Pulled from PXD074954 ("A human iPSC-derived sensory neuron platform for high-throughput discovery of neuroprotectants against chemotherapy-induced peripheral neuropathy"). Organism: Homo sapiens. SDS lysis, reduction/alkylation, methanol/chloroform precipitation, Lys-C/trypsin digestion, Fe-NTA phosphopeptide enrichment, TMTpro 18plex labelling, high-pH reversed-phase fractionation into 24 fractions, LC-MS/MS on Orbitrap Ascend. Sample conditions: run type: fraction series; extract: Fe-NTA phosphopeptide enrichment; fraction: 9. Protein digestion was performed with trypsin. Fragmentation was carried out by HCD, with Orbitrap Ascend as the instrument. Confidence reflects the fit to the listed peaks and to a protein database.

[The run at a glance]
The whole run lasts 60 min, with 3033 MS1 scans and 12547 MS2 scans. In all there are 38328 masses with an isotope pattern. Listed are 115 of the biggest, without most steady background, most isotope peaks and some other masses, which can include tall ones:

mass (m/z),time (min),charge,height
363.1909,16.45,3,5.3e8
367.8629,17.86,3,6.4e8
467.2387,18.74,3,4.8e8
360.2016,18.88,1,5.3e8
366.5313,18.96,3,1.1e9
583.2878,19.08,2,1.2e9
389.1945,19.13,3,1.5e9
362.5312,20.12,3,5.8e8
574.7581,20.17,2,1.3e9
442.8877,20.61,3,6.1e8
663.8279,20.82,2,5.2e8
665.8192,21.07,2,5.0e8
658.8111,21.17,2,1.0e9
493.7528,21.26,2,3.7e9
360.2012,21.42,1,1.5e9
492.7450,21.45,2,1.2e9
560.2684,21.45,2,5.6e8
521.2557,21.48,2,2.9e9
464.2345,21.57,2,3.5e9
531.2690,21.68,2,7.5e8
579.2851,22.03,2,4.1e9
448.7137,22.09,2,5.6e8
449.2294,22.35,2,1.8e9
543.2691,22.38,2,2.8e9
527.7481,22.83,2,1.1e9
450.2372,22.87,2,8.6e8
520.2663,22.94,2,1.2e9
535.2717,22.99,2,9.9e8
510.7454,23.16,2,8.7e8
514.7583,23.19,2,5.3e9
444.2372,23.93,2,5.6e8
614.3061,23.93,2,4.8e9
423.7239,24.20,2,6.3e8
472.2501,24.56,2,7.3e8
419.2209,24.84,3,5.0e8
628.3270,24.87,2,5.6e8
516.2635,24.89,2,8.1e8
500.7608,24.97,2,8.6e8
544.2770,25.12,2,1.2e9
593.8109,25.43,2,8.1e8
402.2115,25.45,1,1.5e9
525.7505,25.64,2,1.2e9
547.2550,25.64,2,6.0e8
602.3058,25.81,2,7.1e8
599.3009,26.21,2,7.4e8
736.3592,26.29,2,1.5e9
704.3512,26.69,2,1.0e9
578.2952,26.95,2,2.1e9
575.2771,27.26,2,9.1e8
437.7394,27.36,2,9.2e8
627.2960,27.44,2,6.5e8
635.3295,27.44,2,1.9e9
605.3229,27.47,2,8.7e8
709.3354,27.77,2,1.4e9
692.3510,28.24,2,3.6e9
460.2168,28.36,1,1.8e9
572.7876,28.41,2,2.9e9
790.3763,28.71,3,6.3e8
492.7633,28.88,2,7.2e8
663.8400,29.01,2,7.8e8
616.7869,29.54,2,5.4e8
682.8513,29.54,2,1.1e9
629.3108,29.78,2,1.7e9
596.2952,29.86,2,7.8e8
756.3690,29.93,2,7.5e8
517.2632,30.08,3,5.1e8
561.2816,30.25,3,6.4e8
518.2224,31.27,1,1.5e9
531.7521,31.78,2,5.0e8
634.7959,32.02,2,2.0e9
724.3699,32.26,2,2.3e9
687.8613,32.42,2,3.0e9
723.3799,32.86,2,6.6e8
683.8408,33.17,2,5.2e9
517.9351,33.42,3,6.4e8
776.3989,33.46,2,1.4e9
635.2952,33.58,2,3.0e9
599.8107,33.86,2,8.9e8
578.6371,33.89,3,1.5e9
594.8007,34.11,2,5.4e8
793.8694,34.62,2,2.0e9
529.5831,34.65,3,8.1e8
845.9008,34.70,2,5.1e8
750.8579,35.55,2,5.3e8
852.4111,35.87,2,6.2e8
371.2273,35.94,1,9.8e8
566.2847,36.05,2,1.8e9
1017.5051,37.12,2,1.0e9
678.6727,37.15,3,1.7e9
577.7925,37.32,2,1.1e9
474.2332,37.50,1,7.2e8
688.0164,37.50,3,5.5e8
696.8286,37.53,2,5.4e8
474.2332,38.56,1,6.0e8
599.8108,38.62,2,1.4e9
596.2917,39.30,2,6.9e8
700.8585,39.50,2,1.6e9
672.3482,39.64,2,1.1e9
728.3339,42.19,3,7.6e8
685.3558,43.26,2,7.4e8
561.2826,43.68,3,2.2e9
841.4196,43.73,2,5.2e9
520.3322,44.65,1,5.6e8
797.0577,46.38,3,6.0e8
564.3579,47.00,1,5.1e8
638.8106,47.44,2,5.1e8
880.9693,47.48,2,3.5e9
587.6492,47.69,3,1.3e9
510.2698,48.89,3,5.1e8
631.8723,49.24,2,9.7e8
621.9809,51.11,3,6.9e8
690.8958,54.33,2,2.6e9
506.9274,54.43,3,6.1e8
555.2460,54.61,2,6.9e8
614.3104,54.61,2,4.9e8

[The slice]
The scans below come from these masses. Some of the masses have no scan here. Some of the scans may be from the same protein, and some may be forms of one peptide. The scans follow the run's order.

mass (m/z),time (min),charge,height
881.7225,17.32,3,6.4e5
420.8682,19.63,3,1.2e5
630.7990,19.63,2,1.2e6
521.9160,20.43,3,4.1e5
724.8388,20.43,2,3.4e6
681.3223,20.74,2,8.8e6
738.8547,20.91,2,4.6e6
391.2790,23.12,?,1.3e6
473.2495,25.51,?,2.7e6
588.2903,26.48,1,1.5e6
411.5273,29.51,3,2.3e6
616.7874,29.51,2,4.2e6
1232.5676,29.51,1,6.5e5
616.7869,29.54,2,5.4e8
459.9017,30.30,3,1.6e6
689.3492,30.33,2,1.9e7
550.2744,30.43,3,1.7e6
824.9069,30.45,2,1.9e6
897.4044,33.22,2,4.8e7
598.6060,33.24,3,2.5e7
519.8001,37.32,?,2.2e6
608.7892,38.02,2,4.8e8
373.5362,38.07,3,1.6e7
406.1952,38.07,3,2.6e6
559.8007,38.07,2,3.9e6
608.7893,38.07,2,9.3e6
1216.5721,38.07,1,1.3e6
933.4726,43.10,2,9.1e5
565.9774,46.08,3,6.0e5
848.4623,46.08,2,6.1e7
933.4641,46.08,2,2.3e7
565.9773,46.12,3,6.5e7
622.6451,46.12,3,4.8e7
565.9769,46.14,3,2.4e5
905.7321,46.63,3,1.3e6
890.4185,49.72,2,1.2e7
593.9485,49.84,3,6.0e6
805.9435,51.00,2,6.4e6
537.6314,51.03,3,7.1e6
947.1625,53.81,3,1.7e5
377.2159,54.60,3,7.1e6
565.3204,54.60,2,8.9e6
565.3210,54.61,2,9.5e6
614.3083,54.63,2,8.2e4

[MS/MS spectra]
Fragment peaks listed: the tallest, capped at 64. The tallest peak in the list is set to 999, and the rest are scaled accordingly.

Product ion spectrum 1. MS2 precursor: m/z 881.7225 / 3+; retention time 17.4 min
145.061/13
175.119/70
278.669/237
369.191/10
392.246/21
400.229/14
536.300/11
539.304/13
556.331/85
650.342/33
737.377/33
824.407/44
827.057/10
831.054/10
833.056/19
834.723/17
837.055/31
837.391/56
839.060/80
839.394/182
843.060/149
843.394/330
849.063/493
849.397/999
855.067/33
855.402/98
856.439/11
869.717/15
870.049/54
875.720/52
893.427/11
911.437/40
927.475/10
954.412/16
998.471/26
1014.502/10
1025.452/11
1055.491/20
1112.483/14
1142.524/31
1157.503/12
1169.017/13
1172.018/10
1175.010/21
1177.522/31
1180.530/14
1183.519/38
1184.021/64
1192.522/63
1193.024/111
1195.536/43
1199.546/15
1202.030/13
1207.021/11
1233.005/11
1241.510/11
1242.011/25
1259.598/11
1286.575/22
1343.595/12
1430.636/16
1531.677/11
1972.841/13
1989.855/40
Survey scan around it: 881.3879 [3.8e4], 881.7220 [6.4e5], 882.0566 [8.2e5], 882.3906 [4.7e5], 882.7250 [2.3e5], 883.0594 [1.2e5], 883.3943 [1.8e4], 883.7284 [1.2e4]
Proposed sequence: [TMTpro]-SSGNSSSSGSGSGSTSAGSSS[Phospho]PGARR (good, 85%); alternatively [TMTpro]-SSGNSSSSGSGSGSTSAGSS[Phospho]SPGARR (speculative, 5%); alternatively [TMTpro]-SSGNSSSSGSGSGSTSAGS[Phospho]SSPGARR (speculative, 5%)
From: Aspartyl/asparaginyl beta-hydroxylase (ASPH, Q12797)
Peak annotations, taking the likeliest candidate: {"y1": 175.119, "y5++": 278.669, "b1": 392.246, "b3": 536.300, "y5-NH3": 539.304, "y5": 556.331, "b4": 650.342, "b5": 737.377, "b6": 824.407, "p-H3PO4+++": 849.063, "p-H3PO4+++ iso1": 849.397, "y9-H3PO4": 856.439, "p-H2O+++": 875.720, "b7-H2O": 893.427, "b7": 911.437, "y10-H3PO4": 927.475, "y9": 954.412, "b8": 998.471, "y11-H3PO4": 1014.502, "y10": 1025.452, "b9": 1055.491, "y11": 1112.483, "b10": 1142.524, "b11": 1199.546, "y14-H3PO4": 1259.598, "b12": 1286.575, "b13": 1343.595, "b14": 1430.636, "b15": 1531.677, "b21-H3PO4": 1989.855}

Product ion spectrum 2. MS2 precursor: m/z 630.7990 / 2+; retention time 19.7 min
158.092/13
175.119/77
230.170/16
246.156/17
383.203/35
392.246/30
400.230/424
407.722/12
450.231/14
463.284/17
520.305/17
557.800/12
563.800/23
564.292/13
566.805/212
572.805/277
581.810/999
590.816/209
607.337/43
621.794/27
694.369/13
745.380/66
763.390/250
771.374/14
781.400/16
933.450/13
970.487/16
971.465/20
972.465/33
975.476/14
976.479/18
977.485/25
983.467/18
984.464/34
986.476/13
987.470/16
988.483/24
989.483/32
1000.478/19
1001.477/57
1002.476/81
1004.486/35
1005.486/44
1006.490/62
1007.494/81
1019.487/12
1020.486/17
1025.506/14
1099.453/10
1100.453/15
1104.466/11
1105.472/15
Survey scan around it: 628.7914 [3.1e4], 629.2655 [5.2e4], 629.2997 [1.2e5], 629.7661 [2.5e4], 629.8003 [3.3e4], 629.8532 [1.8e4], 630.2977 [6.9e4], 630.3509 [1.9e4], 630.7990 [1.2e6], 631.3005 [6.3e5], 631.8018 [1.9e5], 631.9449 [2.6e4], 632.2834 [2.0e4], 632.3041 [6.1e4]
Proposed sequence: [TMTpro]-SAGSSS[Phospho]PGAR (firm, 99%)
From: Aspartyl/asparaginyl beta-hydroxylase (ASPH, Q12797)
Peak annotations: {"y1-NH3": 158.092, "y1": 175.119, "y2": 246.156, "y4-NH3": 383.203, "b1": 392.246, "y4": 400.230, "b2": 463.284, "b3": 520.305, "p-H3PO4++": 581.810, "b4": 607.337, "p-H2O++": 621.794, "b5": 694.369, "b6-H3PO4": 763.390, "y9-H3PO4": 771.374}

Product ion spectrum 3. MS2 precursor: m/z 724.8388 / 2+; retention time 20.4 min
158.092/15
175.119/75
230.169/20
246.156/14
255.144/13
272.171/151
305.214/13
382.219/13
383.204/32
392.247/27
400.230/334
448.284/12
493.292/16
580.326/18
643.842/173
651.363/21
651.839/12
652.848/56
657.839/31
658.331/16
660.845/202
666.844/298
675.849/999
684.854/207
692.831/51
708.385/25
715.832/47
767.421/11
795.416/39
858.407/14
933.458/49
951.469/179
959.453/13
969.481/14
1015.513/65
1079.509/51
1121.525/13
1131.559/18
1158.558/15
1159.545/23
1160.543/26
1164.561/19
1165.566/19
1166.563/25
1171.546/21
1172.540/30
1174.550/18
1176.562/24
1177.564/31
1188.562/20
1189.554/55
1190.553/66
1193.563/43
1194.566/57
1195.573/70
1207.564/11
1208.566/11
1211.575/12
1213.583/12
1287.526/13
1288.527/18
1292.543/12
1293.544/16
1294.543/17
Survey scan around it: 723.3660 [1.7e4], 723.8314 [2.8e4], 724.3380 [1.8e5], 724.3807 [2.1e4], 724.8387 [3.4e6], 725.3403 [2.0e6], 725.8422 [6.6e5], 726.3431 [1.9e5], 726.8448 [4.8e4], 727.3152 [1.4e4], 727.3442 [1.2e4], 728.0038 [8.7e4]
Compared with scan 2, this peptide measures about 188.08 Da heavier. Shared peaks include that scan's b1, y1, y2 and y4. Moved by the same mass: scan 2's b2 to 651.363 (b4 here), b3 to 708.385 (b5 here), b4 to 795.416 (b6 here).
Proposed sequence: [TMTpro]-STSAGSSS[Phospho]PGAR (good, 90%); alternatively [TMTpro]-STSAGSS[Phospho]SPGAR (speculative, 5%)
From: Aspartyl/asparaginyl beta-hydroxylase (ASPH, Q12797)
Peak annotations, taking the likeliest candidate: {"y1-NH3": 158.092, "y1": 175.119, "y2": 246.156, "tag ion": 305.214, "y4-H2O": 382.219, "y4-NH3": 383.204, "b1": 392.247, "y4": 400.230, "b2": 493.292, "b3": 580.326, "b4": 651.363, "p-H3PO4++": 675.849, "b5": 708.385, "p-H2O++": 715.832, "a6": 767.421, "b6": 795.416, "y10-H3PO4": 858.407, "b8-H3PO4": 951.469, "y11-H3PO4": 959.453}

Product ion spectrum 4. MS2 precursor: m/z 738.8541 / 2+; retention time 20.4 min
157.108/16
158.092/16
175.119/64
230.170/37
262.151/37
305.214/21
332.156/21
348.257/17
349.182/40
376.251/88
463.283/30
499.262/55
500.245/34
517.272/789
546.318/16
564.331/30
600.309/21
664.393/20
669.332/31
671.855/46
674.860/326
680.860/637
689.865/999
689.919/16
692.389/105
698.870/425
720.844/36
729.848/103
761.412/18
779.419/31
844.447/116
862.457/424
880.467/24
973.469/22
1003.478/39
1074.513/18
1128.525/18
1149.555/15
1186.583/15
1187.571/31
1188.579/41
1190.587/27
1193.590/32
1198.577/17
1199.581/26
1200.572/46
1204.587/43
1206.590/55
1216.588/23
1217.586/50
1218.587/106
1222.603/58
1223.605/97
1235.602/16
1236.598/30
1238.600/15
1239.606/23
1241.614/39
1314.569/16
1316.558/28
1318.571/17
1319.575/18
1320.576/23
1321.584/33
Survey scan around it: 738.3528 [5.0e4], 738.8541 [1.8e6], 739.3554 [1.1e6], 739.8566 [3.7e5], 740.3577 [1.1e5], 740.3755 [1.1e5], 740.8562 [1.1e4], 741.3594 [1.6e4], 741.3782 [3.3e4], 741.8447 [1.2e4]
Proposed sequence: [TMTpro]-ASTQST[Phospho]PASSR (firm, 98%)
From: Spectrin beta chain, non-erythrocytic 1 (SPTBN1, Q01082)
Peak annotations: {"y1-H2O": 157.108, "y1-NH3": 158.092, "y1": 175.119, "y2": 262.151, "tag ion": 305.214, "y3-NH3": 332.156, "a1": 348.257, "y3": 349.182, "b1": 376.251, "b2": 463.283, "y5-H2O": 499.262, "y5-NH3": 500.245, "y5": 517.272, "b3-H2O": 546.318, "b3": 564.331, "y6-H3PO4": 600.309, "a4": 664.393, "p-H3PO4++": 689.865, "b4": 692.389, "p-H2O++": 729.848, "b5-H2O": 761.412, "b5": 779.419, "b6-H3PO4": 862.457, "y10-H3PO4": 1003.478, "b8": 1128.525}

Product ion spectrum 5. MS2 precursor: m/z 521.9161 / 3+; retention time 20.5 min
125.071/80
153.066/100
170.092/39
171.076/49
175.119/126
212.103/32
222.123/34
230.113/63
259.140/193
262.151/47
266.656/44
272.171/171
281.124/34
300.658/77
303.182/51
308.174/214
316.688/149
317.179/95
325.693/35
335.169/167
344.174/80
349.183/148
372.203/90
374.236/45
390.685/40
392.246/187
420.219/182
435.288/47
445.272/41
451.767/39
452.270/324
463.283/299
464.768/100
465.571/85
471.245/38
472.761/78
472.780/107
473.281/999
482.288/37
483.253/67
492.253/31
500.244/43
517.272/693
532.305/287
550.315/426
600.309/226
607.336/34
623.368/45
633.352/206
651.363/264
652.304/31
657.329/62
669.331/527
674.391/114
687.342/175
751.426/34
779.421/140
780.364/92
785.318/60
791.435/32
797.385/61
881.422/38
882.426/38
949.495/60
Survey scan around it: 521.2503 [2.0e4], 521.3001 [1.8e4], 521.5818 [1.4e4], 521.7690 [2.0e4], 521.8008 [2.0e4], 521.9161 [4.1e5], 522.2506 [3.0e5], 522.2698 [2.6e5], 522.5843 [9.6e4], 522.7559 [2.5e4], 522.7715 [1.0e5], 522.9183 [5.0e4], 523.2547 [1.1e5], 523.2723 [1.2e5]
Compared with scan 4, this peptide measures about 87.03 Da heavier. Recurring here: scan 4's y1, y2, y3 and y5. Moved by the same mass: that scan's b1 to 463.283 (b2 here), b2 to 550.315 (b3 here), b3 to 651.363 (b4 here), b4 to 779.421 (b5 here).
Proposed sequence: [TMTpro]-SASTQST[Phospho]PASSR (firm, 98%)
From: Spectrin beta chain, non-erythrocytic 1 (SPTBN1, Q01082)
Peak annotations: {"y1": 175.119, "int(TQ-H2O)": 212.103, "int(TQ)": 230.113, "y5++": 259.140, "y2": 262.151, "y6-H3PO4++": 300.658, "y7-H3PO4++": 344.174, "y3": 349.183, "b1": 392.246, "y4": 420.219, "a2": 435.288, "b2-H2O": 445.272, "b2": 463.283, "y5-NH3": 500.244, "y5": 517.272, "b3-H2O": 532.305, "b3": 550.315, "y6-H3PO4": 600.309, "a4": 623.368, "b4-H2O": 633.352, "b4": 651.363, "y7-H3PO4": 687.342, "a5": 751.426, "b5": 779.421, "y7": 785.318, "b7-H3PO4": 949.495}

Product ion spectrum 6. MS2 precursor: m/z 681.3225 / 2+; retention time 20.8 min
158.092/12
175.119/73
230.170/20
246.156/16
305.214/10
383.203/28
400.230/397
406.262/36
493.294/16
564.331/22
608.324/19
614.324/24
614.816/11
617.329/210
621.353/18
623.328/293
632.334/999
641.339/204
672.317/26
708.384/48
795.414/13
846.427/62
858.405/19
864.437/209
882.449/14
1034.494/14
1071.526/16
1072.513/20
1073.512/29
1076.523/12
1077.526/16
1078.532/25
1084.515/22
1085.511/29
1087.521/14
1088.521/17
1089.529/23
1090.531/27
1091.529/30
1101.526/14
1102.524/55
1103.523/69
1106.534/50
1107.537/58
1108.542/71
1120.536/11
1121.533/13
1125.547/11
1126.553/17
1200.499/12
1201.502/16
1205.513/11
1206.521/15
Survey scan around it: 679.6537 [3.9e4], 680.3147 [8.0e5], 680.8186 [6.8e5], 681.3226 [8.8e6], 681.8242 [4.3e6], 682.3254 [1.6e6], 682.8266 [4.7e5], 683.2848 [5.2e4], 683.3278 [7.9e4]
Compared with scan 3, the neutral mass is about 87.03 Da lighter. The peaks in common include that scan's y1, y2 and y4. Moved by the same mass: that scan's b2 to 406.262 (b1 here), b3 to 493.294 (b2 here), b4 to 564.331 (b3 here), b5 to 621.353 (b4 here), b6 to 708.384 (b5 here).
Proposed sequence: [TMTpro]-TSAGSSS[Phospho]PGAR (firm, 99%)
From: Aspartyl/asparaginyl beta-hydroxylase (ASPH, Q12797)
Peak annotations: {"y1-NH3": 158.092, "y1": 175.119, "y2": 246.156, "tag ion": 305.214, "y4-NH3": 383.203, "y4": 400.230, "b1": 406.262, "b2": 493.294, "b3": 564.331, "b4": 621.353, "p-H3PO4++": 632.334, "p-H2O++": 672.317, "b5": 708.384, "b6": 795.414, "y10-H3PO4": 858.405, "b7-H3PO4": 864.437}

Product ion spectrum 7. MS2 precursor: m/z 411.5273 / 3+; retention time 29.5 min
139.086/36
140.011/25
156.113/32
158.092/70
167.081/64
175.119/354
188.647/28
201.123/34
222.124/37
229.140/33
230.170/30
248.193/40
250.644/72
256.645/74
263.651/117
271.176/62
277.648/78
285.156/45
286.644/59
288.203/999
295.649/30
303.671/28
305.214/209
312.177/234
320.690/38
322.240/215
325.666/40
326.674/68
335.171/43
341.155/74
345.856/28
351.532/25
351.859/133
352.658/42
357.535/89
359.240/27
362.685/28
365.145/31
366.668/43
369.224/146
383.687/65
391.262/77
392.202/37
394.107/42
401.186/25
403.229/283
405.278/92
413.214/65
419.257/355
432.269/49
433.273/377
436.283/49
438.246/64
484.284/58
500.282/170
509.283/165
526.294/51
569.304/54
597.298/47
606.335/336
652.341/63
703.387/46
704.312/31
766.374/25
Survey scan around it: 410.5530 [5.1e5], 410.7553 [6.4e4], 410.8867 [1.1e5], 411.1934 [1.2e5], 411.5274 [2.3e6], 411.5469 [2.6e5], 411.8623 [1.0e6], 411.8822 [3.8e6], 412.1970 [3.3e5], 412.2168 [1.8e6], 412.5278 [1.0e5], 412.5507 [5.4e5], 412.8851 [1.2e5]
Proposed sequence: [TMTpro]-NM[Oxidation]S[Phospho]PDLR (firm, 99%)
From: Gamma-adducin (ADD3, Q9UEY8)
Peak annotations: {"y1-NH3": 158.092, "y1": 175.119, "y4++": 250.644, "y2-NH3": 271.176, "y5-H3PO4++": 285.156, "y2": 288.203, "tag ion": 305.214, "a1": 391.262, "y3": 403.229, "b1": 419.257, "y4": 500.282, "y5-H3PO4": 569.304}

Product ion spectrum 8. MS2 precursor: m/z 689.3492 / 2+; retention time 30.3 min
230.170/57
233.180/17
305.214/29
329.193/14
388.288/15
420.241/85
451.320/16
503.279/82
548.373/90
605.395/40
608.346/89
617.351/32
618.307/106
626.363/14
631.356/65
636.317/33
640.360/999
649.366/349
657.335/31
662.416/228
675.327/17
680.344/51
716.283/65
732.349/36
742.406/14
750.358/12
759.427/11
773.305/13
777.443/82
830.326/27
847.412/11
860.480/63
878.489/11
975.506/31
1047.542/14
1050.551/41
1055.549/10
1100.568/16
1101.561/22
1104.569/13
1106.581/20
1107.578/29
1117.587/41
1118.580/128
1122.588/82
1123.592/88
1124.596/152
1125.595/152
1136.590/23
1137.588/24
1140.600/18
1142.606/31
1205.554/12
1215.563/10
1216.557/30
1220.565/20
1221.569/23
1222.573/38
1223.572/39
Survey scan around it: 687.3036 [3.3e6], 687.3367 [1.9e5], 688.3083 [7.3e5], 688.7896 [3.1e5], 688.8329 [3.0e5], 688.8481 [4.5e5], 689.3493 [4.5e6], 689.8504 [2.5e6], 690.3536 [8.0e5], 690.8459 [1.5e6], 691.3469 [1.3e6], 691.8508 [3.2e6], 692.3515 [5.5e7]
Proposed sequence: [TMTpro]-DT[Phospho]DGGPK[TMTpro] (firm, 99%)
From: Monocarboxylate transporter 1 (SLC16A1, P53985)
Peak annotations: {"tag ion": 305.214, "b1": 420.241, "y1": 451.320, "b2-H3PO4": 503.279, "y2": 548.373, "y3": 605.395, "b3-H3PO4": 618.307, "p-H3PO4++": 640.360, "y4": 662.416, "b4-H3PO4": 675.327, "p-H2O++": 680.344, "b3": 716.283, "b5-H3PO4": 732.349, "y5-H2O": 759.427, "b4": 773.305, "y5": 777.443, "b5": 830.326, "y6-H3PO4": 860.480}

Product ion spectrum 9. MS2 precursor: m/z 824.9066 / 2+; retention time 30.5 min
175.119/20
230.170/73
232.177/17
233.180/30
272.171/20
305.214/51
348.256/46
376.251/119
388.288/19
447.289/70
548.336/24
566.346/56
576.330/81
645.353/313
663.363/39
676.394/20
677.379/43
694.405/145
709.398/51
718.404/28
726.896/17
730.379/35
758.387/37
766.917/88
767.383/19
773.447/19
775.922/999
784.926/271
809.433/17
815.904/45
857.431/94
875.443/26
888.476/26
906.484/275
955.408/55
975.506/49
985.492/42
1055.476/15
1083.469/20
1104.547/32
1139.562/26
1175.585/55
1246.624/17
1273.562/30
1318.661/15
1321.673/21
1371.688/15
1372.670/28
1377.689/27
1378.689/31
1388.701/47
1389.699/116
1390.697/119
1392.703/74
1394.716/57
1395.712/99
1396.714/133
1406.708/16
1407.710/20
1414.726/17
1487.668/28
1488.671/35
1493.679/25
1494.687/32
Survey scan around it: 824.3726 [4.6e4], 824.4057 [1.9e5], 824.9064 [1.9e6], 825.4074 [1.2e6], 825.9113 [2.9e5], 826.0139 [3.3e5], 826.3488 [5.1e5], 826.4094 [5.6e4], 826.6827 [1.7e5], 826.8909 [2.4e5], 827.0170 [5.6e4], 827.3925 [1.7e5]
Proposed sequence: [TMTpro]-AAES[Phospho]PDQK[TMTpro]D (firm, 99%)
From: Monocarboxylate transporter 1 (SLC16A1, P53985)
Peak annotations: {"tag ion": 305.214, "a1": 348.256, "b1": 376.251, "b2": 447.289, "a3": 548.336, "y2": 566.346, "b3": 576.330, "b4-H3PO4": 645.353, "y3-H2O": 676.394, "y3-NH3": 677.379, "y3": 694.405, "b8-H3PO4++": 709.398, "b8++": 758.387, "int(PDQK[TMTpro])": 773.447, "p-H3PO4++": 775.922, "y4": 809.433, "p-H2O++": 815.904, "b6-H3PO4": 857.431, "y5-H2O": 888.476, "y5": 906.484, "b6": 955.408, "y6-H3PO4": 975.506, "b7-H3PO4": 985.492, "y6-H2O": 1055.476, "b7": 1083.469, "y7-H3PO4": 1104.547, "y8-H3PO4": 1175.585, "y8": 1273.562}

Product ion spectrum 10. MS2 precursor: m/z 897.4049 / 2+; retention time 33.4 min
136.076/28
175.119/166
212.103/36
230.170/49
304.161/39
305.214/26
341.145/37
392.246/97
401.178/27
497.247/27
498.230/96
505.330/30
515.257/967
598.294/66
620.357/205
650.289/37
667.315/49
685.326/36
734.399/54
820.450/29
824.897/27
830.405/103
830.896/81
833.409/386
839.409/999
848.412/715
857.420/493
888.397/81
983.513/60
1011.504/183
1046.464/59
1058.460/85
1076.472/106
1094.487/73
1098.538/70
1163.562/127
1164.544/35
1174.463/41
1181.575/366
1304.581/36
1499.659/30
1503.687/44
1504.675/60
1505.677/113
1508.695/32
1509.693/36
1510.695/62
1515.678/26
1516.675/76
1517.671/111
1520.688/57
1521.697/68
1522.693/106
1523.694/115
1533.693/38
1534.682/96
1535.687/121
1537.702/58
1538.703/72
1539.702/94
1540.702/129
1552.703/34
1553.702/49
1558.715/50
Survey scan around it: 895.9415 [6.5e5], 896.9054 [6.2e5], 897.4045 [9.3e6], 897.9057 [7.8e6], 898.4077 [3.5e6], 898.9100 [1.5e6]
Proposed sequence: [TMTpro]-SLDNNYST[Phospho]PNER (firm, 99%)
From: Catenin delta-1 (CTNND1, O60716)
Peak annotations: {"immonium Y": 136.076, "y1": 175.119, "int(PN)": 212.103, "y2": 304.161, "tag ion": 305.214, "int(PNE)": 341.145, "b1": 392.246, "y3-NH3": 401.178, "y4-H2O": 497.247, "y4-NH3": 498.230, "b2": 505.330, "y4": 515.257, "y5-H3PO4": 598.294, "b3": 620.357, "y6-H3PO4": 685.326, "b4": 734.399, "p-H3PO4++": 848.412, "p-H2O++": 888.397, "a6": 983.513, "b6": 1011.504, "y9-H3PO4": 1076.472, "b7": 1098.538, "b8-H3PO4": 1181.575, "y11-H3PO4": 1304.581}

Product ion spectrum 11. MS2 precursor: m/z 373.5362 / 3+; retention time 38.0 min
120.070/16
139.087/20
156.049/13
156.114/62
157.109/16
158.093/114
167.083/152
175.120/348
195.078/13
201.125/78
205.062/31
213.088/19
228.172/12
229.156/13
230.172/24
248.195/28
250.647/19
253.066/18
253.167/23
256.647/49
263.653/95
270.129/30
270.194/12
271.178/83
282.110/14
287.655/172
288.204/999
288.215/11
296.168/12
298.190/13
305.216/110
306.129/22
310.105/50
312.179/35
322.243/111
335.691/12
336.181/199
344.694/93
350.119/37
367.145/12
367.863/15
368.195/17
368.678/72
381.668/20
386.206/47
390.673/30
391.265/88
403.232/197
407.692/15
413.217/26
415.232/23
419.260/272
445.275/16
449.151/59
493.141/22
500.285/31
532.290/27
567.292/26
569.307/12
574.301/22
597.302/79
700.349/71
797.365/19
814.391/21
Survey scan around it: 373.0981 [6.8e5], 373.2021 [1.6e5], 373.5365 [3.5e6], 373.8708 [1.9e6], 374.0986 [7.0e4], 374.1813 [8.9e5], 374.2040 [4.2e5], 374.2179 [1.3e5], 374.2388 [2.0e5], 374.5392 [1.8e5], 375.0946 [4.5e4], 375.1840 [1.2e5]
Relative to scan 7, the neutral mass is about 113.97 Da lighter. Shared peaks include that scan's b1, y1, y2, y3, y4 and y4++.
Proposed sequence: [TMTpro]-NMS[Dehydrated]PDLR (fair, 80%)
From: Gamma-adducin (ADD3, Q9UEY8), if the peptide is right
Peak annotations: {"int(S[Dehydrated]P-CO)": 139.087, "y1-H2O": 157.109, "y1-NH3": 158.093, "int(S[Dehydrated]P)": 167.083, "y1": 175.120, "int(PD)": 213.088, "y4++": 250.647, "y2-H2O": 270.194, "y2-NH3": 271.178, "int(S[Dehydrated]PD)": 282.110, "y2": 288.204, "tag ion": 305.216, "p-NH3+++": 367.863, "p-NH3+++ iso1": 368.195, "y3-NH3": 386.206, "a1": 391.265, "y3": 403.232, "b1": 419.260, "y4": 500.285, "b2-H2O": 532.290, "y5": 569.307, "y6": 700.349}

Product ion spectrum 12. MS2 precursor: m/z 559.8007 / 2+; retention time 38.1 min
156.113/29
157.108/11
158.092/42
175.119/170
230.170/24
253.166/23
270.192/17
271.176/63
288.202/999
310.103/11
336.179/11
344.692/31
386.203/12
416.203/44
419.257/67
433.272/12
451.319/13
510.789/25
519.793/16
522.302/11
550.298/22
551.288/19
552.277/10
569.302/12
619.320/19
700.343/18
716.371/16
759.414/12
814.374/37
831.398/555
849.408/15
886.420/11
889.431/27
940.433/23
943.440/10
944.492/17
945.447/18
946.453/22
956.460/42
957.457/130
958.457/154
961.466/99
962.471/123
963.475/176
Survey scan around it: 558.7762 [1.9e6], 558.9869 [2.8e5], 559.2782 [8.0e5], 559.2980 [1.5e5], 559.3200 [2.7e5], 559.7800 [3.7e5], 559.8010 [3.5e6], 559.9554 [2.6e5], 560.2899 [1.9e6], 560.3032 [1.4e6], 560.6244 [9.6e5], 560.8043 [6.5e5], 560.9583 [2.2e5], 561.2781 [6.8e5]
Relative to scan 7, this peptide measures about 113.97 Da lighter. Recurring here: scan 7's b1, y1 and y2.
Proposed sequence: [TMTpro]-NMS[Dehydrated]PDLR (good, 90%)
From: Gamma-adducin (ADD3, Q9UEY8)
Peak annotations: {"y1-H2O": 157.108, "y1-NH3": 158.092, "y1": 175.119, "y2-H2O": 270.192, "y2-NH3": 271.176, "y2": 288.202, "y3-NH3": 386.203, "b1": 419.257, "a2": 522.302, "b2": 550.298, "p-NH3++": 551.288, "y5-NH3": 552.277, "y5": 569.302, "b3": 619.320, "y6": 700.343, "b4": 716.371, "b5-NH3": 814.374, "b5": 831.398}

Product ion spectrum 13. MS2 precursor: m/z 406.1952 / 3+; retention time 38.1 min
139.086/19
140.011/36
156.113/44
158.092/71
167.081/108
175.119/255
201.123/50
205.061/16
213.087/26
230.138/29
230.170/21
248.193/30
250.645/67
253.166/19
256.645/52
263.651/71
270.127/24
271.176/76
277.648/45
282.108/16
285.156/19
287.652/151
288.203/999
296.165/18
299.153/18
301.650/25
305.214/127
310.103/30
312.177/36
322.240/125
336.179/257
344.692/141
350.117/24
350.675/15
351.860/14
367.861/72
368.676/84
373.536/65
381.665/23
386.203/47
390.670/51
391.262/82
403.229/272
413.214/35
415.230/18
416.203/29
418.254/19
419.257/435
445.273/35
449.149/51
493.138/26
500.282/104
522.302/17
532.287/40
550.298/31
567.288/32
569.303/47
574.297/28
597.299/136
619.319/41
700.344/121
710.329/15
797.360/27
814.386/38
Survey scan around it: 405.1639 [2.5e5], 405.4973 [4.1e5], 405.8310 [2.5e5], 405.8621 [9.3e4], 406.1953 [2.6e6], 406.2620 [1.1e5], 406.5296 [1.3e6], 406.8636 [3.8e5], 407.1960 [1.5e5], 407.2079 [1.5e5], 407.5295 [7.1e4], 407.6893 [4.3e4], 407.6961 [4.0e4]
Against scan 7, the neutral mass is about 16.00 Da lighter. Shared peaks include that scan's b1, y1, y2, y3, y4 and y4++.
Proposed sequence: [TMTpro]-NMS[Phospho]PDLR (firm, 99%)
From: Gamma-adducin (ADD3, Q9UEY8)
Peak annotations: {"y1-NH3": 158.092, "y1": 175.119, "int(PD)": 213.087, "y4++": 250.645, "y2-NH3": 271.176, "y5-H3PO4++": 285.156, "y2": 288.203, "tag ion": 305.214, "y6-H3PO4++": 350.675, "p-H3PO4+++": 373.536, "y3-NH3": 386.203, "a1": 391.262, "y3": 403.229, "b1": 419.257, "y4": 500.282, "a2": 522.302, "b2-H2O": 532.287, "b2": 550.298, "y5-H3PO4": 569.303, "b3-H3PO4": 619.319, "y6-H3PO4": 700.344}

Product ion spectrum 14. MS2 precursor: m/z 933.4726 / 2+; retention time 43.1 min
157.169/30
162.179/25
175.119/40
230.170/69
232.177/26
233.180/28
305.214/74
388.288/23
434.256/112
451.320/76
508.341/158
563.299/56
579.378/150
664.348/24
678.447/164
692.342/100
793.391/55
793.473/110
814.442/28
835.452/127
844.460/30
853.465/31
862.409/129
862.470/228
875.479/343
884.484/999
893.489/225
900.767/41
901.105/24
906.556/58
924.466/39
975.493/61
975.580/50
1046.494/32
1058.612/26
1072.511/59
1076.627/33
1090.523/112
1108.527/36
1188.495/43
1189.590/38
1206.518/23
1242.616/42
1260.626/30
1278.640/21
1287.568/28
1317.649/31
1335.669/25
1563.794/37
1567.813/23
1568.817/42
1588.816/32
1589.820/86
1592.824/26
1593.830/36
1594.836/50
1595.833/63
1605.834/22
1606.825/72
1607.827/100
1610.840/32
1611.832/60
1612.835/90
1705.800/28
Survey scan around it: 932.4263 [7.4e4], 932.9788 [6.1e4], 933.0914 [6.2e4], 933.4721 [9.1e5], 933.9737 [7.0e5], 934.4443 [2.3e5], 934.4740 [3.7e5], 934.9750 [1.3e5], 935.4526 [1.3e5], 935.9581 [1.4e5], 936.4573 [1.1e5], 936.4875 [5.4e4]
Proposed sequence: [TMTpro]-EEETS[Phospho]IDVAGK[TMTpro] (firm, 99%)
From: Monocarboxylate transporter 1 (SLC16A1, P53985)
Peak annotations: {"tag ion": 305.214, "b1": 434.256, "y1": 451.320, "y2": 508.341, "b2": 563.299, "y3": 579.378, "a3": 664.348, "y4": 678.447, "b3": 692.342, "b4": 793.391, "y5": 793.473, "b5-H3PO4": 862.409, "p-H3PO4++": 884.484, "y6": 906.556, "p-H2O++": 924.466, "b6-H3PO4": 975.493, "y7-H3PO4": 975.580, "y8-H3PO4": 1076.627, "b7-H3PO4": 1090.523, "b7": 1188.495, "b8-H3PO4": 1189.590, "b9-H3PO4": 1260.626, "b8": 1287.568, "b10-H3PO4": 1317.649}

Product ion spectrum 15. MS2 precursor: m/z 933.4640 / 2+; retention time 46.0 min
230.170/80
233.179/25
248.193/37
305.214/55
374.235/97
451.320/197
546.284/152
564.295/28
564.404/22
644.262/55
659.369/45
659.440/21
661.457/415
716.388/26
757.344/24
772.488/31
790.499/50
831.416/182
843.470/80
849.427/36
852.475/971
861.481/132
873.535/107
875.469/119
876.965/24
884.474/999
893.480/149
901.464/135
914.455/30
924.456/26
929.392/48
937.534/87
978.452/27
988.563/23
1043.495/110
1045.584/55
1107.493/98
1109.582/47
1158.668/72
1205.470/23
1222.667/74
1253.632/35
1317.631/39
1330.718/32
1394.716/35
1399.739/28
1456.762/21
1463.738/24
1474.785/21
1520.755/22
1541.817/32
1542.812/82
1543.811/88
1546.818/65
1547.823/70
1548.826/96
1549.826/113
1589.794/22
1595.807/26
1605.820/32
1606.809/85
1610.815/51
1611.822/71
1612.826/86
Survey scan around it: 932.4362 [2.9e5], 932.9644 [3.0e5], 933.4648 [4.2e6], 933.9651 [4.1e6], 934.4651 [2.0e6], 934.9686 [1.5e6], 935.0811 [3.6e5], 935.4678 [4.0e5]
Proposed sequence: [TMTpro]-S[Phospho]GDLGDM[Oxidation]EPLK[TMTpro] (firm, 99%)
From: Catenin delta-1 (CTNND1, O60716)
Peak annotations: {"tag ion": 305.214, "y1": 451.320, "b3-H3PO4": 546.284, "y2": 564.404, "b3": 644.262, "b4-H3PO4": 659.369, "y3": 661.457, "b5-H3PO4": 716.388, "b4": 757.344, "y4-H2O": 772.488, "y4": 790.499, "b6-H3PO4": 831.416, "y5-CH4SO": 873.535, "p-H3PO4++": 884.474, "p-CH4SO++": 901.464, "p-H2O++": 924.456, "b6": 929.392, "y5": 937.534, "b7-H3PO4": 978.452, "y6-CH4SO": 988.563, "y7-CH4SO": 1045.584, "b8-H3PO4": 1107.493, "y7": 1109.582, "y8-CH4SO": 1158.668, "b8": 1205.470, "y8": 1222.667, "b10-H3PO4": 1317.631, "y10-CH4SO": 1330.718, "y10": 1394.716}

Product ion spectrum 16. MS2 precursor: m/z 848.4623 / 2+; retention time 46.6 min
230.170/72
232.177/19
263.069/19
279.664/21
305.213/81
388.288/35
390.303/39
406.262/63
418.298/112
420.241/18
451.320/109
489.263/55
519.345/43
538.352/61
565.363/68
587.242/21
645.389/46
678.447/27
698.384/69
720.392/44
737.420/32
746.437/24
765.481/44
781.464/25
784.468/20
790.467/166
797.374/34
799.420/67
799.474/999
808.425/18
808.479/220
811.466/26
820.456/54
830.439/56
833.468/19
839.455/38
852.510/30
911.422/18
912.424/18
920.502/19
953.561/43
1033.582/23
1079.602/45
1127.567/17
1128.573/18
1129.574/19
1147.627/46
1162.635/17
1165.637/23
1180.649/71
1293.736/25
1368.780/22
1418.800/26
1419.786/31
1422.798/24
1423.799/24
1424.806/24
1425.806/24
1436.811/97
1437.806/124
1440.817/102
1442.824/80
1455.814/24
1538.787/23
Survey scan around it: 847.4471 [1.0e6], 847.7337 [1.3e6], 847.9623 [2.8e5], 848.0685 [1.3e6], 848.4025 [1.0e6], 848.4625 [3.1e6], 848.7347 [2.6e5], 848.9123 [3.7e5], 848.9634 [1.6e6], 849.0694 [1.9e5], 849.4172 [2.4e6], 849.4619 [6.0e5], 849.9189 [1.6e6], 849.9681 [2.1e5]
Proposed sequence: [TMTpro]-LTGS[Phospho]TSSLNK[TMTpro] (firm, 98%)
From: Exocyst complex component 1 (EXOC1, Q9NV70)
Peak annotations: {"tag ion": 305.213, "a1": 390.303, "b1": 418.298, "y1": 451.320, "b2": 519.345, "y2": 565.363, "b4-H3PO4": 645.389, "y3": 678.447, "b5-H3PO4": 746.437, "y4": 765.481, "p-H3PO4++": 799.474, "b6-H3PO4": 833.468, "p-H2O++": 839.455, "y5": 852.510, "b7-H3PO4": 920.502, "y6": 953.561, "b8-H3PO4": 1033.582, "y8-H3PO4": 1079.602, "b9-H3PO4": 1147.627, "y9-H3PO4": 1180.649}

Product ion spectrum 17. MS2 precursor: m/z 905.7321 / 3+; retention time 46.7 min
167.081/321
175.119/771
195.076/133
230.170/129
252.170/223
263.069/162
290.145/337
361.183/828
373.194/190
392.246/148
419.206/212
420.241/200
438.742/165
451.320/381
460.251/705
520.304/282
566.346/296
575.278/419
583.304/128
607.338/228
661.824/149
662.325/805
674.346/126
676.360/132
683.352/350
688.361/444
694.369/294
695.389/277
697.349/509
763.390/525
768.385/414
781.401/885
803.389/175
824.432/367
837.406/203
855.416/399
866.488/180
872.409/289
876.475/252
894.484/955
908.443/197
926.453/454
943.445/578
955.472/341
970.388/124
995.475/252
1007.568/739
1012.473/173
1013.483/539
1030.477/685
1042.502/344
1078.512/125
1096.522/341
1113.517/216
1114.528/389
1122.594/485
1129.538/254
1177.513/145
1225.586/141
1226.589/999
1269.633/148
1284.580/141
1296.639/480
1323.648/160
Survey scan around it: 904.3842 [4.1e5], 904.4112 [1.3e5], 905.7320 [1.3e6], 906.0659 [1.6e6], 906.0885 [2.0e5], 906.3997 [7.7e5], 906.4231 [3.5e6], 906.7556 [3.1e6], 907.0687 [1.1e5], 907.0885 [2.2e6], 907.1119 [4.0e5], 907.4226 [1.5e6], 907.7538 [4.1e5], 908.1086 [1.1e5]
Proposed sequence: [TMTpro]-SQSSSLLDM[Oxidation]GNM[Oxidation]SAS[Phospho]DLDVADR (firm, 99%)
From: Exocyst complex component 1 (EXOC1, Q9NV70)
Peak annotations: {"y1": 175.119, "int(DM[Oxidation])": 263.069, "y2": 290.145, "y3": 361.183, "b1": 392.246, "y4": 460.251, "b2": 520.304, "y5": 575.278, "b3": 607.338, "b4-H2O": 676.360, "y6": 688.361, "b4": 694.369, "b5-H2O": 763.390, "b5": 781.401, "y7": 803.389, "a6": 866.488, "y8-H3PO4": 872.409, "b6-H2O": 876.475, "b6": 894.484, "y9-H3PO4": 943.445, "y8": 970.388, "b7": 1007.568, "y10-H3PO4": 1030.477, "b8": 1122.594, "y11-H3PO4": 1177.513, "b9": 1269.633}

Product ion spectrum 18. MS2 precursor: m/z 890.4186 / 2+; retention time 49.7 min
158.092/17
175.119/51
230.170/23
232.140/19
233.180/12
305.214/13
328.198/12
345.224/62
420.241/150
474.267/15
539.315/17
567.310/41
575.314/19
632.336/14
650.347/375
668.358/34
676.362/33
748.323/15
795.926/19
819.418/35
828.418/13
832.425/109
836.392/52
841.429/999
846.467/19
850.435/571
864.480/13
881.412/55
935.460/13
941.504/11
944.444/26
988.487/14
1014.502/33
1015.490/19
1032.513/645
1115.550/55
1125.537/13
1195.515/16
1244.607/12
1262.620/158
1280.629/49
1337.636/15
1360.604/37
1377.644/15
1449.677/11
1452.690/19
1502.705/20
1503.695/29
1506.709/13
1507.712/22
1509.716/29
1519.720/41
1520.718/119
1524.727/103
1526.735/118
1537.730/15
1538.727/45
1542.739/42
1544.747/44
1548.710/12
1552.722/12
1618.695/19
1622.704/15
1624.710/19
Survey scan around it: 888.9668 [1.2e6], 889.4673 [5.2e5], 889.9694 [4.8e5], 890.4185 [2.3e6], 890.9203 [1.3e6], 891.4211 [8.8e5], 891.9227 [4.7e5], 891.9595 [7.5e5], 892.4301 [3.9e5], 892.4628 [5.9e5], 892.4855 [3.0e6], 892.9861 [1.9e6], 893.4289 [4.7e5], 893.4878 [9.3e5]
Proposed sequence: [TMTpro]-DFT[Phospho]PVC[Carbamidomethyl]TTELGR (firm, 99%)
From: Peroxiredoxin-6 (PRDX6, P30041)
Peak annotations: {"y1-NH3": 158.092, "y1": 175.119, "y2": 232.140, "tag ion": 305.214, "y3-NH3": 328.198, "y3": 345.224, "b1": 420.241, "y4": 474.267, "a2": 539.315, "b2": 567.310, "y5": 575.314, "b3-H3PO4": 650.347, "y6": 676.362, "b3": 748.323, "y7": 836.392, "p-H3PO4++": 841.429, "b5-H3PO4": 846.467, "p-H2O++": 881.412, "y8": 935.460, "b5": 944.444, "y9-H2O": 1014.502, "y9-NH3": 1015.490, "y9": 1032.513, "y10-H3PO4": 1115.550, "y10-H2O": 1195.515, "y11-H3PO4": 1262.620, "b9-H3PO4": 1337.636, "y11": 1360.604, "b10": 1548.710}

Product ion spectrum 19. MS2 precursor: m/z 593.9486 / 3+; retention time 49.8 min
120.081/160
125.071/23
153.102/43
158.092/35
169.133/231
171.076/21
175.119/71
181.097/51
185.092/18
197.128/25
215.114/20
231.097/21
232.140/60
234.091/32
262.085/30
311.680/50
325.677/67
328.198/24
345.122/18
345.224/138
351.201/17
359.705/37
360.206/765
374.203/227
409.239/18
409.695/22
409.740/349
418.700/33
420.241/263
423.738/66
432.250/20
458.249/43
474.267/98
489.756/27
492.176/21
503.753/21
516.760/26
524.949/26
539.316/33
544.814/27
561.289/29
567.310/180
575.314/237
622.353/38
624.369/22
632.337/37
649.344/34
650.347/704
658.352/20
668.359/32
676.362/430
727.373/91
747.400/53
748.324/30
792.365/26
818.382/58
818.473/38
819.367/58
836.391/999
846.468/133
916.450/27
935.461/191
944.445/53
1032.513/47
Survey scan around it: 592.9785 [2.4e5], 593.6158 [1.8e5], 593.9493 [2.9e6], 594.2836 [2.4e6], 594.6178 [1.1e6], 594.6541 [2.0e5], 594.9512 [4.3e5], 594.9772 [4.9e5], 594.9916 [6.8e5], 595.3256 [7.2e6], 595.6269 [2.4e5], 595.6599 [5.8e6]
The same neutral mass as scan 18, in a different charge state and at about the same time. Recurring here: scan 18's y2, y3, y4, y5, y6, y7, y8 and y9.
Proposed sequence: [TMTpro]-DFT[Phospho]PVC[Carbamidomethyl]TTELGR (firm, 99%)
From: Peroxiredoxin-6 (PRDX6, P30041)
Peak annotations: {"immonium F": 120.081, "y1-NH3": 158.092, "int(PV-CO)": 169.133, "y1": 175.119, "int(PV)": 197.128, "y2-NH3": 215.114, "int(TE)": 231.097, "y2": 232.140, "int(C[Carbamidomethyl]T-CO)": 234.091, "int(C[Carbamidomethyl]T)": 262.085, "y3-NH3": 328.198, "y3": 345.224, "y7-H2O++": 409.695, "y7++": 418.700, "b1": 420.241, "y4": 474.267, "int(C[Carbamidomethyl]TTE)": 492.176, "y9++": 516.760, "a2": 539.316, "p-H3PO4+++": 561.289, "b2": 567.310, "y5": 575.314, "b3-H3PO4": 650.347, "y6-H2O": 658.352, "y6": 676.362, "b4-H3PO4": 747.400, "b3": 748.324, "y7-H2O": 818.382, "y7-NH3": 819.367, "y7": 836.391, "b5-H3PO4": 846.468, "a5": 916.450, "y8": 935.461, "b5": 944.445, "y9": 1032.513}

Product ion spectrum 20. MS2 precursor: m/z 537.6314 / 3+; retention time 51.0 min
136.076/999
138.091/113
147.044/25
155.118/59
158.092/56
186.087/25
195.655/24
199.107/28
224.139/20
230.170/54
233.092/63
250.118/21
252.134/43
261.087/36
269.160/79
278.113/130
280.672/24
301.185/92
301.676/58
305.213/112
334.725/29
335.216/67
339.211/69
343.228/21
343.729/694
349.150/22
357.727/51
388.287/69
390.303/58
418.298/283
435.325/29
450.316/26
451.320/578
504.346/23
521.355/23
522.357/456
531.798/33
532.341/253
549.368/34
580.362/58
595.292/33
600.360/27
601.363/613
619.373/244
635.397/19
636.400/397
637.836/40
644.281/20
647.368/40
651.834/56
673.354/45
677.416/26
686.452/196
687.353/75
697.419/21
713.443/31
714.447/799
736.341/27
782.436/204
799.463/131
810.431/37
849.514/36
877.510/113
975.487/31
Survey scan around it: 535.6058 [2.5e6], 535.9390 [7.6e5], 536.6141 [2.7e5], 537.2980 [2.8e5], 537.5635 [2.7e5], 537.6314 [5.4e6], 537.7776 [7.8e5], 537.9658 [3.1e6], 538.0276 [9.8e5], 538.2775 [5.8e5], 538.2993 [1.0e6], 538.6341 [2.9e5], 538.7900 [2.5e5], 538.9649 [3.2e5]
Proposed sequence: [TMTpro]-INS[Phospho]IYNAK[TMTpro] (firm, 99%)
From: DENN domain-containing protein 2B (DENND2B, P78524)
Peak annotations: {"immonium Y": 136.076, "int(NA-CO)": 158.092, "int(NA)": 186.087, "int(YN-CO)": 250.118, "int(YN)": 278.113, "tag ion": 305.213, "int(YNA)": 349.150, "a1": 390.303, "b1": 418.298, "y1": 451.320, "a2": 504.346, "y2": 522.357, "b2": 532.341, "b3-H3PO4": 601.363, "y3-NH3": 619.373, "y3": 636.400, "b4-H3PO4": 714.447, "y4-NH3": 782.436, "y4": 799.463, "b5-H3PO4": 877.510, "b5": 975.487}

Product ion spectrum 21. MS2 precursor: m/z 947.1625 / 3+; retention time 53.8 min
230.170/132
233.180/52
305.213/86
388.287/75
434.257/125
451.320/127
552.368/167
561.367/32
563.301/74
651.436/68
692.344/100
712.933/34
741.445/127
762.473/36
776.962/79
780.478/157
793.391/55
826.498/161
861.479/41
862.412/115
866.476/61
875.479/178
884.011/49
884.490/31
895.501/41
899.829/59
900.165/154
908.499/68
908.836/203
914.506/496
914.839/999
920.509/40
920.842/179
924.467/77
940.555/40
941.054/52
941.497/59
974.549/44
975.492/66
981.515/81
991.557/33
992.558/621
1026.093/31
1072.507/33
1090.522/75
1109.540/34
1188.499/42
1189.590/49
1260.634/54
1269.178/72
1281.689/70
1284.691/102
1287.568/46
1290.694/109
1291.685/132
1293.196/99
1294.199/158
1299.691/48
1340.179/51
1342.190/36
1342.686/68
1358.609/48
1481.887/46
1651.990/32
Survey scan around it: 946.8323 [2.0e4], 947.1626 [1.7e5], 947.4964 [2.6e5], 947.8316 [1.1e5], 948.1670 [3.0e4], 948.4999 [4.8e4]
Compared with scan 14, the neutral mass is about 973.54 Da heavier. Shared peaks include that scan's b1, b2, b3, b4, b7, b8 and y1. Moved by the same mass: that scan's y2 to 1481.887 (y8 here), y4 to 1651.990 (y10 here).
Proposed sequence: [TMTpro]-EEETS[Phospho]IDVAGK[TMTpro]PN[Deamidated]EVTK[TMTpro] (good, 90%)
From: Monocarboxylate transporter 1 (SLC16A1, P53985)
Peak annotations: {"tag ion": 305.213, "b1": 434.257, "y1": 451.320, "y2": 552.368, "int(AGK[TMTpro])": 561.367, "b2": 563.301, "y3": 651.436, "b3": 692.344, "y7++": 712.933, "y8++": 741.445, "y4-H2O": 762.473, "y9++": 776.962, "y4": 780.478, "b4": 793.391, "y10++": 826.498, "b5-H3PO4": 862.412, "b11-H3PO4++": 875.479, "y11++": 884.011, "y5": 895.501, "p-H3PO4+++": 914.506, "p-H3PO4+++ iso1": 914.839, "b11++": 924.467, "y12++": 940.555, "y12++ iso1": 941.054, "p-NH3+++": 941.497, "y6-H2O": 974.549, "b6-H3PO4": 975.492, "b13-H3PO4++": 981.515, "y6": 992.558, "b7-H3PO4": 1090.522, "b7": 1188.499, "b8-H3PO4": 1189.590, "b9-H3PO4": 1260.634, "b8": 1287.568, "b9": 1358.609, "y8": 1481.887, "y10": 1651.990}

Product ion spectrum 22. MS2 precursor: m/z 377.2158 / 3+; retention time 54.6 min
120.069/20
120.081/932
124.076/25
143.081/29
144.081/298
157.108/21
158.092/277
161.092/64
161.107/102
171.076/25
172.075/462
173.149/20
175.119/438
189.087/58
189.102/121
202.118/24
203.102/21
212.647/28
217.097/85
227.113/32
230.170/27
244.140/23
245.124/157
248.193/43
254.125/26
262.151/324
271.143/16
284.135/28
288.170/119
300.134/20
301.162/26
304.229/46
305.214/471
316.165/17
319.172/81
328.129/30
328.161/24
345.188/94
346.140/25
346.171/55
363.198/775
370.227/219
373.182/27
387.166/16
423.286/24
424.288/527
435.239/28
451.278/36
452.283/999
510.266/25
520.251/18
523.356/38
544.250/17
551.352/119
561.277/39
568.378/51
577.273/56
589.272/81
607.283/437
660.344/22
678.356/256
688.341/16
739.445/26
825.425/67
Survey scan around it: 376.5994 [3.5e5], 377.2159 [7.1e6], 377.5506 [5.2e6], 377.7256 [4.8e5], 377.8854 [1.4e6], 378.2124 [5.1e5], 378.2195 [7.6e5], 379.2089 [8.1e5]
Proposed sequence: [TMTpro]-FVS[Dehydrated]FTSR (good, 90%)
From: Ephexin-1 (NGEF, Q8N5V2)
Peak annotations: {"immonium F": 120.081, "y1-H2O": 157.108, "y1-NH3": 158.092, "int(TS-CO)": 161.092, "int(TS-H2O)": 171.076, "y1": 175.119, "int(TS)": 189.087, "int(S[Dehydrated]F-CO)": 189.102, "int(S[Dehydrated]F)": 217.097, "y2-H2O": 244.140, "y2-NH3": 245.124, "y2": 262.151, "tag ion": 305.214, "int(VS[Dehydrated]F)": 316.165, "y3-H2O": 345.188, "y3-NH3": 346.171, "y3": 363.198, "a1": 424.288, "b1": 452.283, "y4": 510.266, "a2": 523.356, "b2": 551.352, "y5-H2O": 561.277, "y6-H2O": 660.344, "y6": 678.356}

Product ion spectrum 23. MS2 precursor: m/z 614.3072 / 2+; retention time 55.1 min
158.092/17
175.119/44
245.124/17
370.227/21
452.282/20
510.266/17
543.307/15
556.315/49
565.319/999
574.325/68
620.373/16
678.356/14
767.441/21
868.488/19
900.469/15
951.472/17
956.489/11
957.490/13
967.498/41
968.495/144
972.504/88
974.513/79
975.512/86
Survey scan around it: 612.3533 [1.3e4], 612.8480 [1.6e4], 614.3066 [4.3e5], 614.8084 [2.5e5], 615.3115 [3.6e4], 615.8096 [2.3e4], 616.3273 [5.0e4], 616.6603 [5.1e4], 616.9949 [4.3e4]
Relative to scan 22, this peptide measures about 97.97 Da heavier. The peaks in common include scan 22's b1, y1 and y4.
Proposed sequence: [TMTpro]-FVS[Phospho]FTSR (good, 90%)
From: Ephexin-1 (NGEF, Q8N5V2)
Peak annotations: {"y1-NH3": 158.092, "y1": 175.119, "y2-NH3": 245.124, "b1": 452.282, "y4": 510.266, "p-H3PO4++": 565.319, "b3-H3PO4": 620.373, "y6-H3PO4": 678.356, "b4-H3PO4": 767.441, "b5-H3PO4": 868.488}

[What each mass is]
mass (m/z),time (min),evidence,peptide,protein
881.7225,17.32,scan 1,[TMTpro]-SSGNSSSSGSGSGSTSAGSSS[Phospho]PGARR (site uncertain),ASPH
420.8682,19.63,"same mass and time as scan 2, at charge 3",[TMTpro]-SAGSSS[Phospho]PGAR,ASPH
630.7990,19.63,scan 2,[TMTpro]-SAGSSS[Phospho]PGAR,ASPH
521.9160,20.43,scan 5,[TMTpro]-SASTQST[Phospho]PASSR,SPTBN1
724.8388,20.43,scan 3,[TMTpro]-STSAGSSS[Phospho]PGAR (site uncertain),ASPH
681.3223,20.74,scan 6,[TMTpro]-TSAGSSS[Phospho]PGAR,ASPH
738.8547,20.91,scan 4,[TMTpro]-ASTQST[Phospho]PASSR,SPTBN1
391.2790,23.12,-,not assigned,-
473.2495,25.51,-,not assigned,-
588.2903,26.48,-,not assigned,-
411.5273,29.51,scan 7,[TMTpro]-NM[Oxidation]S[Phospho]PDLR,ADD3
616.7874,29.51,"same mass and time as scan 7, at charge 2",[TMTpro]-NM[Oxidation]S[Phospho]PDLR,ADD3
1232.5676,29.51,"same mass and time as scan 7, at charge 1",[TMTpro]-NM[Oxidation]S[Phospho]PDLR,ADD3
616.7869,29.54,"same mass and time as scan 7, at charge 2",[TMTpro]-NM[Oxidation]S[Phospho]PDLR,ADD3
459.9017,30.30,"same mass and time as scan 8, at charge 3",[TMTpro]-DT[Phospho]DGGPK[TMTpro],SLC16A1
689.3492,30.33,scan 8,[TMTpro]-DT[Phospho]DGGPK[TMTpro],SLC16A1
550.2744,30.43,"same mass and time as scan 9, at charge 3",[TMTpro]-AAES[Phospho]PDQK[TMTpro]D,SLC16A1
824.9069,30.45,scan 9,[TMTpro]-AAES[Phospho]PDQK[TMTpro]D,SLC16A1
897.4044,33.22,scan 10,[TMTpro]-SLDNNYST[Phospho]PNER,CTNND1
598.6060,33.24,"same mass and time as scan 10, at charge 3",[TMTpro]-SLDNNYST[Phospho]PNER,CTNND1
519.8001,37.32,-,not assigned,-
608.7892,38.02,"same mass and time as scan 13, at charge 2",[TMTpro]-NMS[Phospho]PDLR,ADD3
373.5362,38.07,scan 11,[TMTpro]-NMS[Dehydrated]PDLR (uncertain),"ADD3, if the peptide is right"
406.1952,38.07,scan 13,[TMTpro]-NMS[Phospho]PDLR,ADD3
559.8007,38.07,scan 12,[TMTpro]-NMS[Dehydrated]PDLR,ADD3
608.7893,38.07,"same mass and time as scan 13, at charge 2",[TMTpro]-NMS[Phospho]PDLR,ADD3
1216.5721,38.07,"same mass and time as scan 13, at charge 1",[TMTpro]-NMS[Phospho]PDLR,ADD3
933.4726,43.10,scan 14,[TMTpro]-EEETS[Phospho]IDVAGK[TMTpro],SLC16A1
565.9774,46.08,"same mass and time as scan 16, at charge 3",[TMTpro]-LTGS[Phospho]TSSLNK[TMTpro],EXOC1
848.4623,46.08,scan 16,[TMTpro]-LTGS[Phospho]TSSLNK[TMTpro],EXOC1
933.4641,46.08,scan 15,[TMTpro]-S[Phospho]GDLGDM[Oxidation]EPLK[TMTpro],CTNND1
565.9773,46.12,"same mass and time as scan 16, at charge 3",[TMTpro]-LTGS[Phospho]TSSLNK[TMTpro],EXOC1
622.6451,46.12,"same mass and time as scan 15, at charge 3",[TMTpro]-S[Phospho]GDLGDM[Oxidation]EPLK[TMTpro],CTNND1
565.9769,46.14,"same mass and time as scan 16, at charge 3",[TMTpro]-LTGS[Phospho]TSSLNK[TMTpro],EXOC1
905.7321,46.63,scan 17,[TMTpro]-SQSSSLLDM[Oxidation]GNM[Oxidation]SAS[Phospho]DLDVADR,EXOC1
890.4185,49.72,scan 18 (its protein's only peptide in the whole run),[TMTpro]-DFT[Phospho]PVC[Carbamidomethyl]TTELGR,PRDX6 (rests on one peptide)
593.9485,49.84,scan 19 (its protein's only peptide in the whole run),[TMTpro]-DFT[Phospho]PVC[Carbamidomethyl]TTELGR,PRDX6 (rests on one peptide)
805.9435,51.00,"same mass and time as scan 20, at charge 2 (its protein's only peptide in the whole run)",[TMTpro]-INS[Phospho]IYNAK[TMTpro],DENND2B (rests on one peptide)
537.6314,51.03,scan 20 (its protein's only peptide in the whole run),[TMTpro]-INS[Phospho]IYNAK[TMTpro],DENND2B (rests on one peptide)
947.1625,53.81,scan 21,[TMTpro]-EEETS[Phospho]IDVAGK[TMTpro]PN[Deamidated]EVTK[TMTpro],SLC16A1
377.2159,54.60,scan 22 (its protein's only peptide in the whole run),[TMTpro]-FVS[Dehydrated]FTSR,NGEF (rests on one peptide)
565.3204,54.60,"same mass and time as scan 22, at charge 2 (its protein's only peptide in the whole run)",[TMTpro]-FVS[Dehydrated]FTSR,NGEF (rests on one peptide)
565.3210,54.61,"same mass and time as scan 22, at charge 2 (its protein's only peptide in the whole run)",[TMTpro]-FVS[Dehydrated]FTSR,NGEF (rests on one peptide)
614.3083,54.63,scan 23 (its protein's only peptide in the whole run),[TMTpro]-FVS[Phospho]FTSR,NGEF (rests on one peptide)

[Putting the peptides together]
- Scans 1, 2, 3 and 6: 4 peptides of Aspartyl/asparaginyl beta-hydroxylase (ASPH, Q12797). These scans cover residues 9-34 of its 758 residues.
- Scans 4 and 5: 2 peptides of Spectrin beta chain, non-erythrocytic 1 (SPTBN1, Q01082). These scans cover residues 2314-2325 of its 2364 residues.
- Scans 8, 9, 14 and 21: 4 peptides of Monocarboxylate transporter 1 (SLC16A1, P53985). These scans cover residues 463-494 of its 500 residues.
- Scans 10 and 15: 2 peptides of Catenin delta-1 (CTNND1, O60716). These scans cover residues 899-910 and 920-930 of its 968 residues.
- Scans 16 and 17: 2 peptides of Exocyst complex component 1 (EXOC1, Q9NV70). These scans cover residues 467-476 and 487-508 of its 894 residues.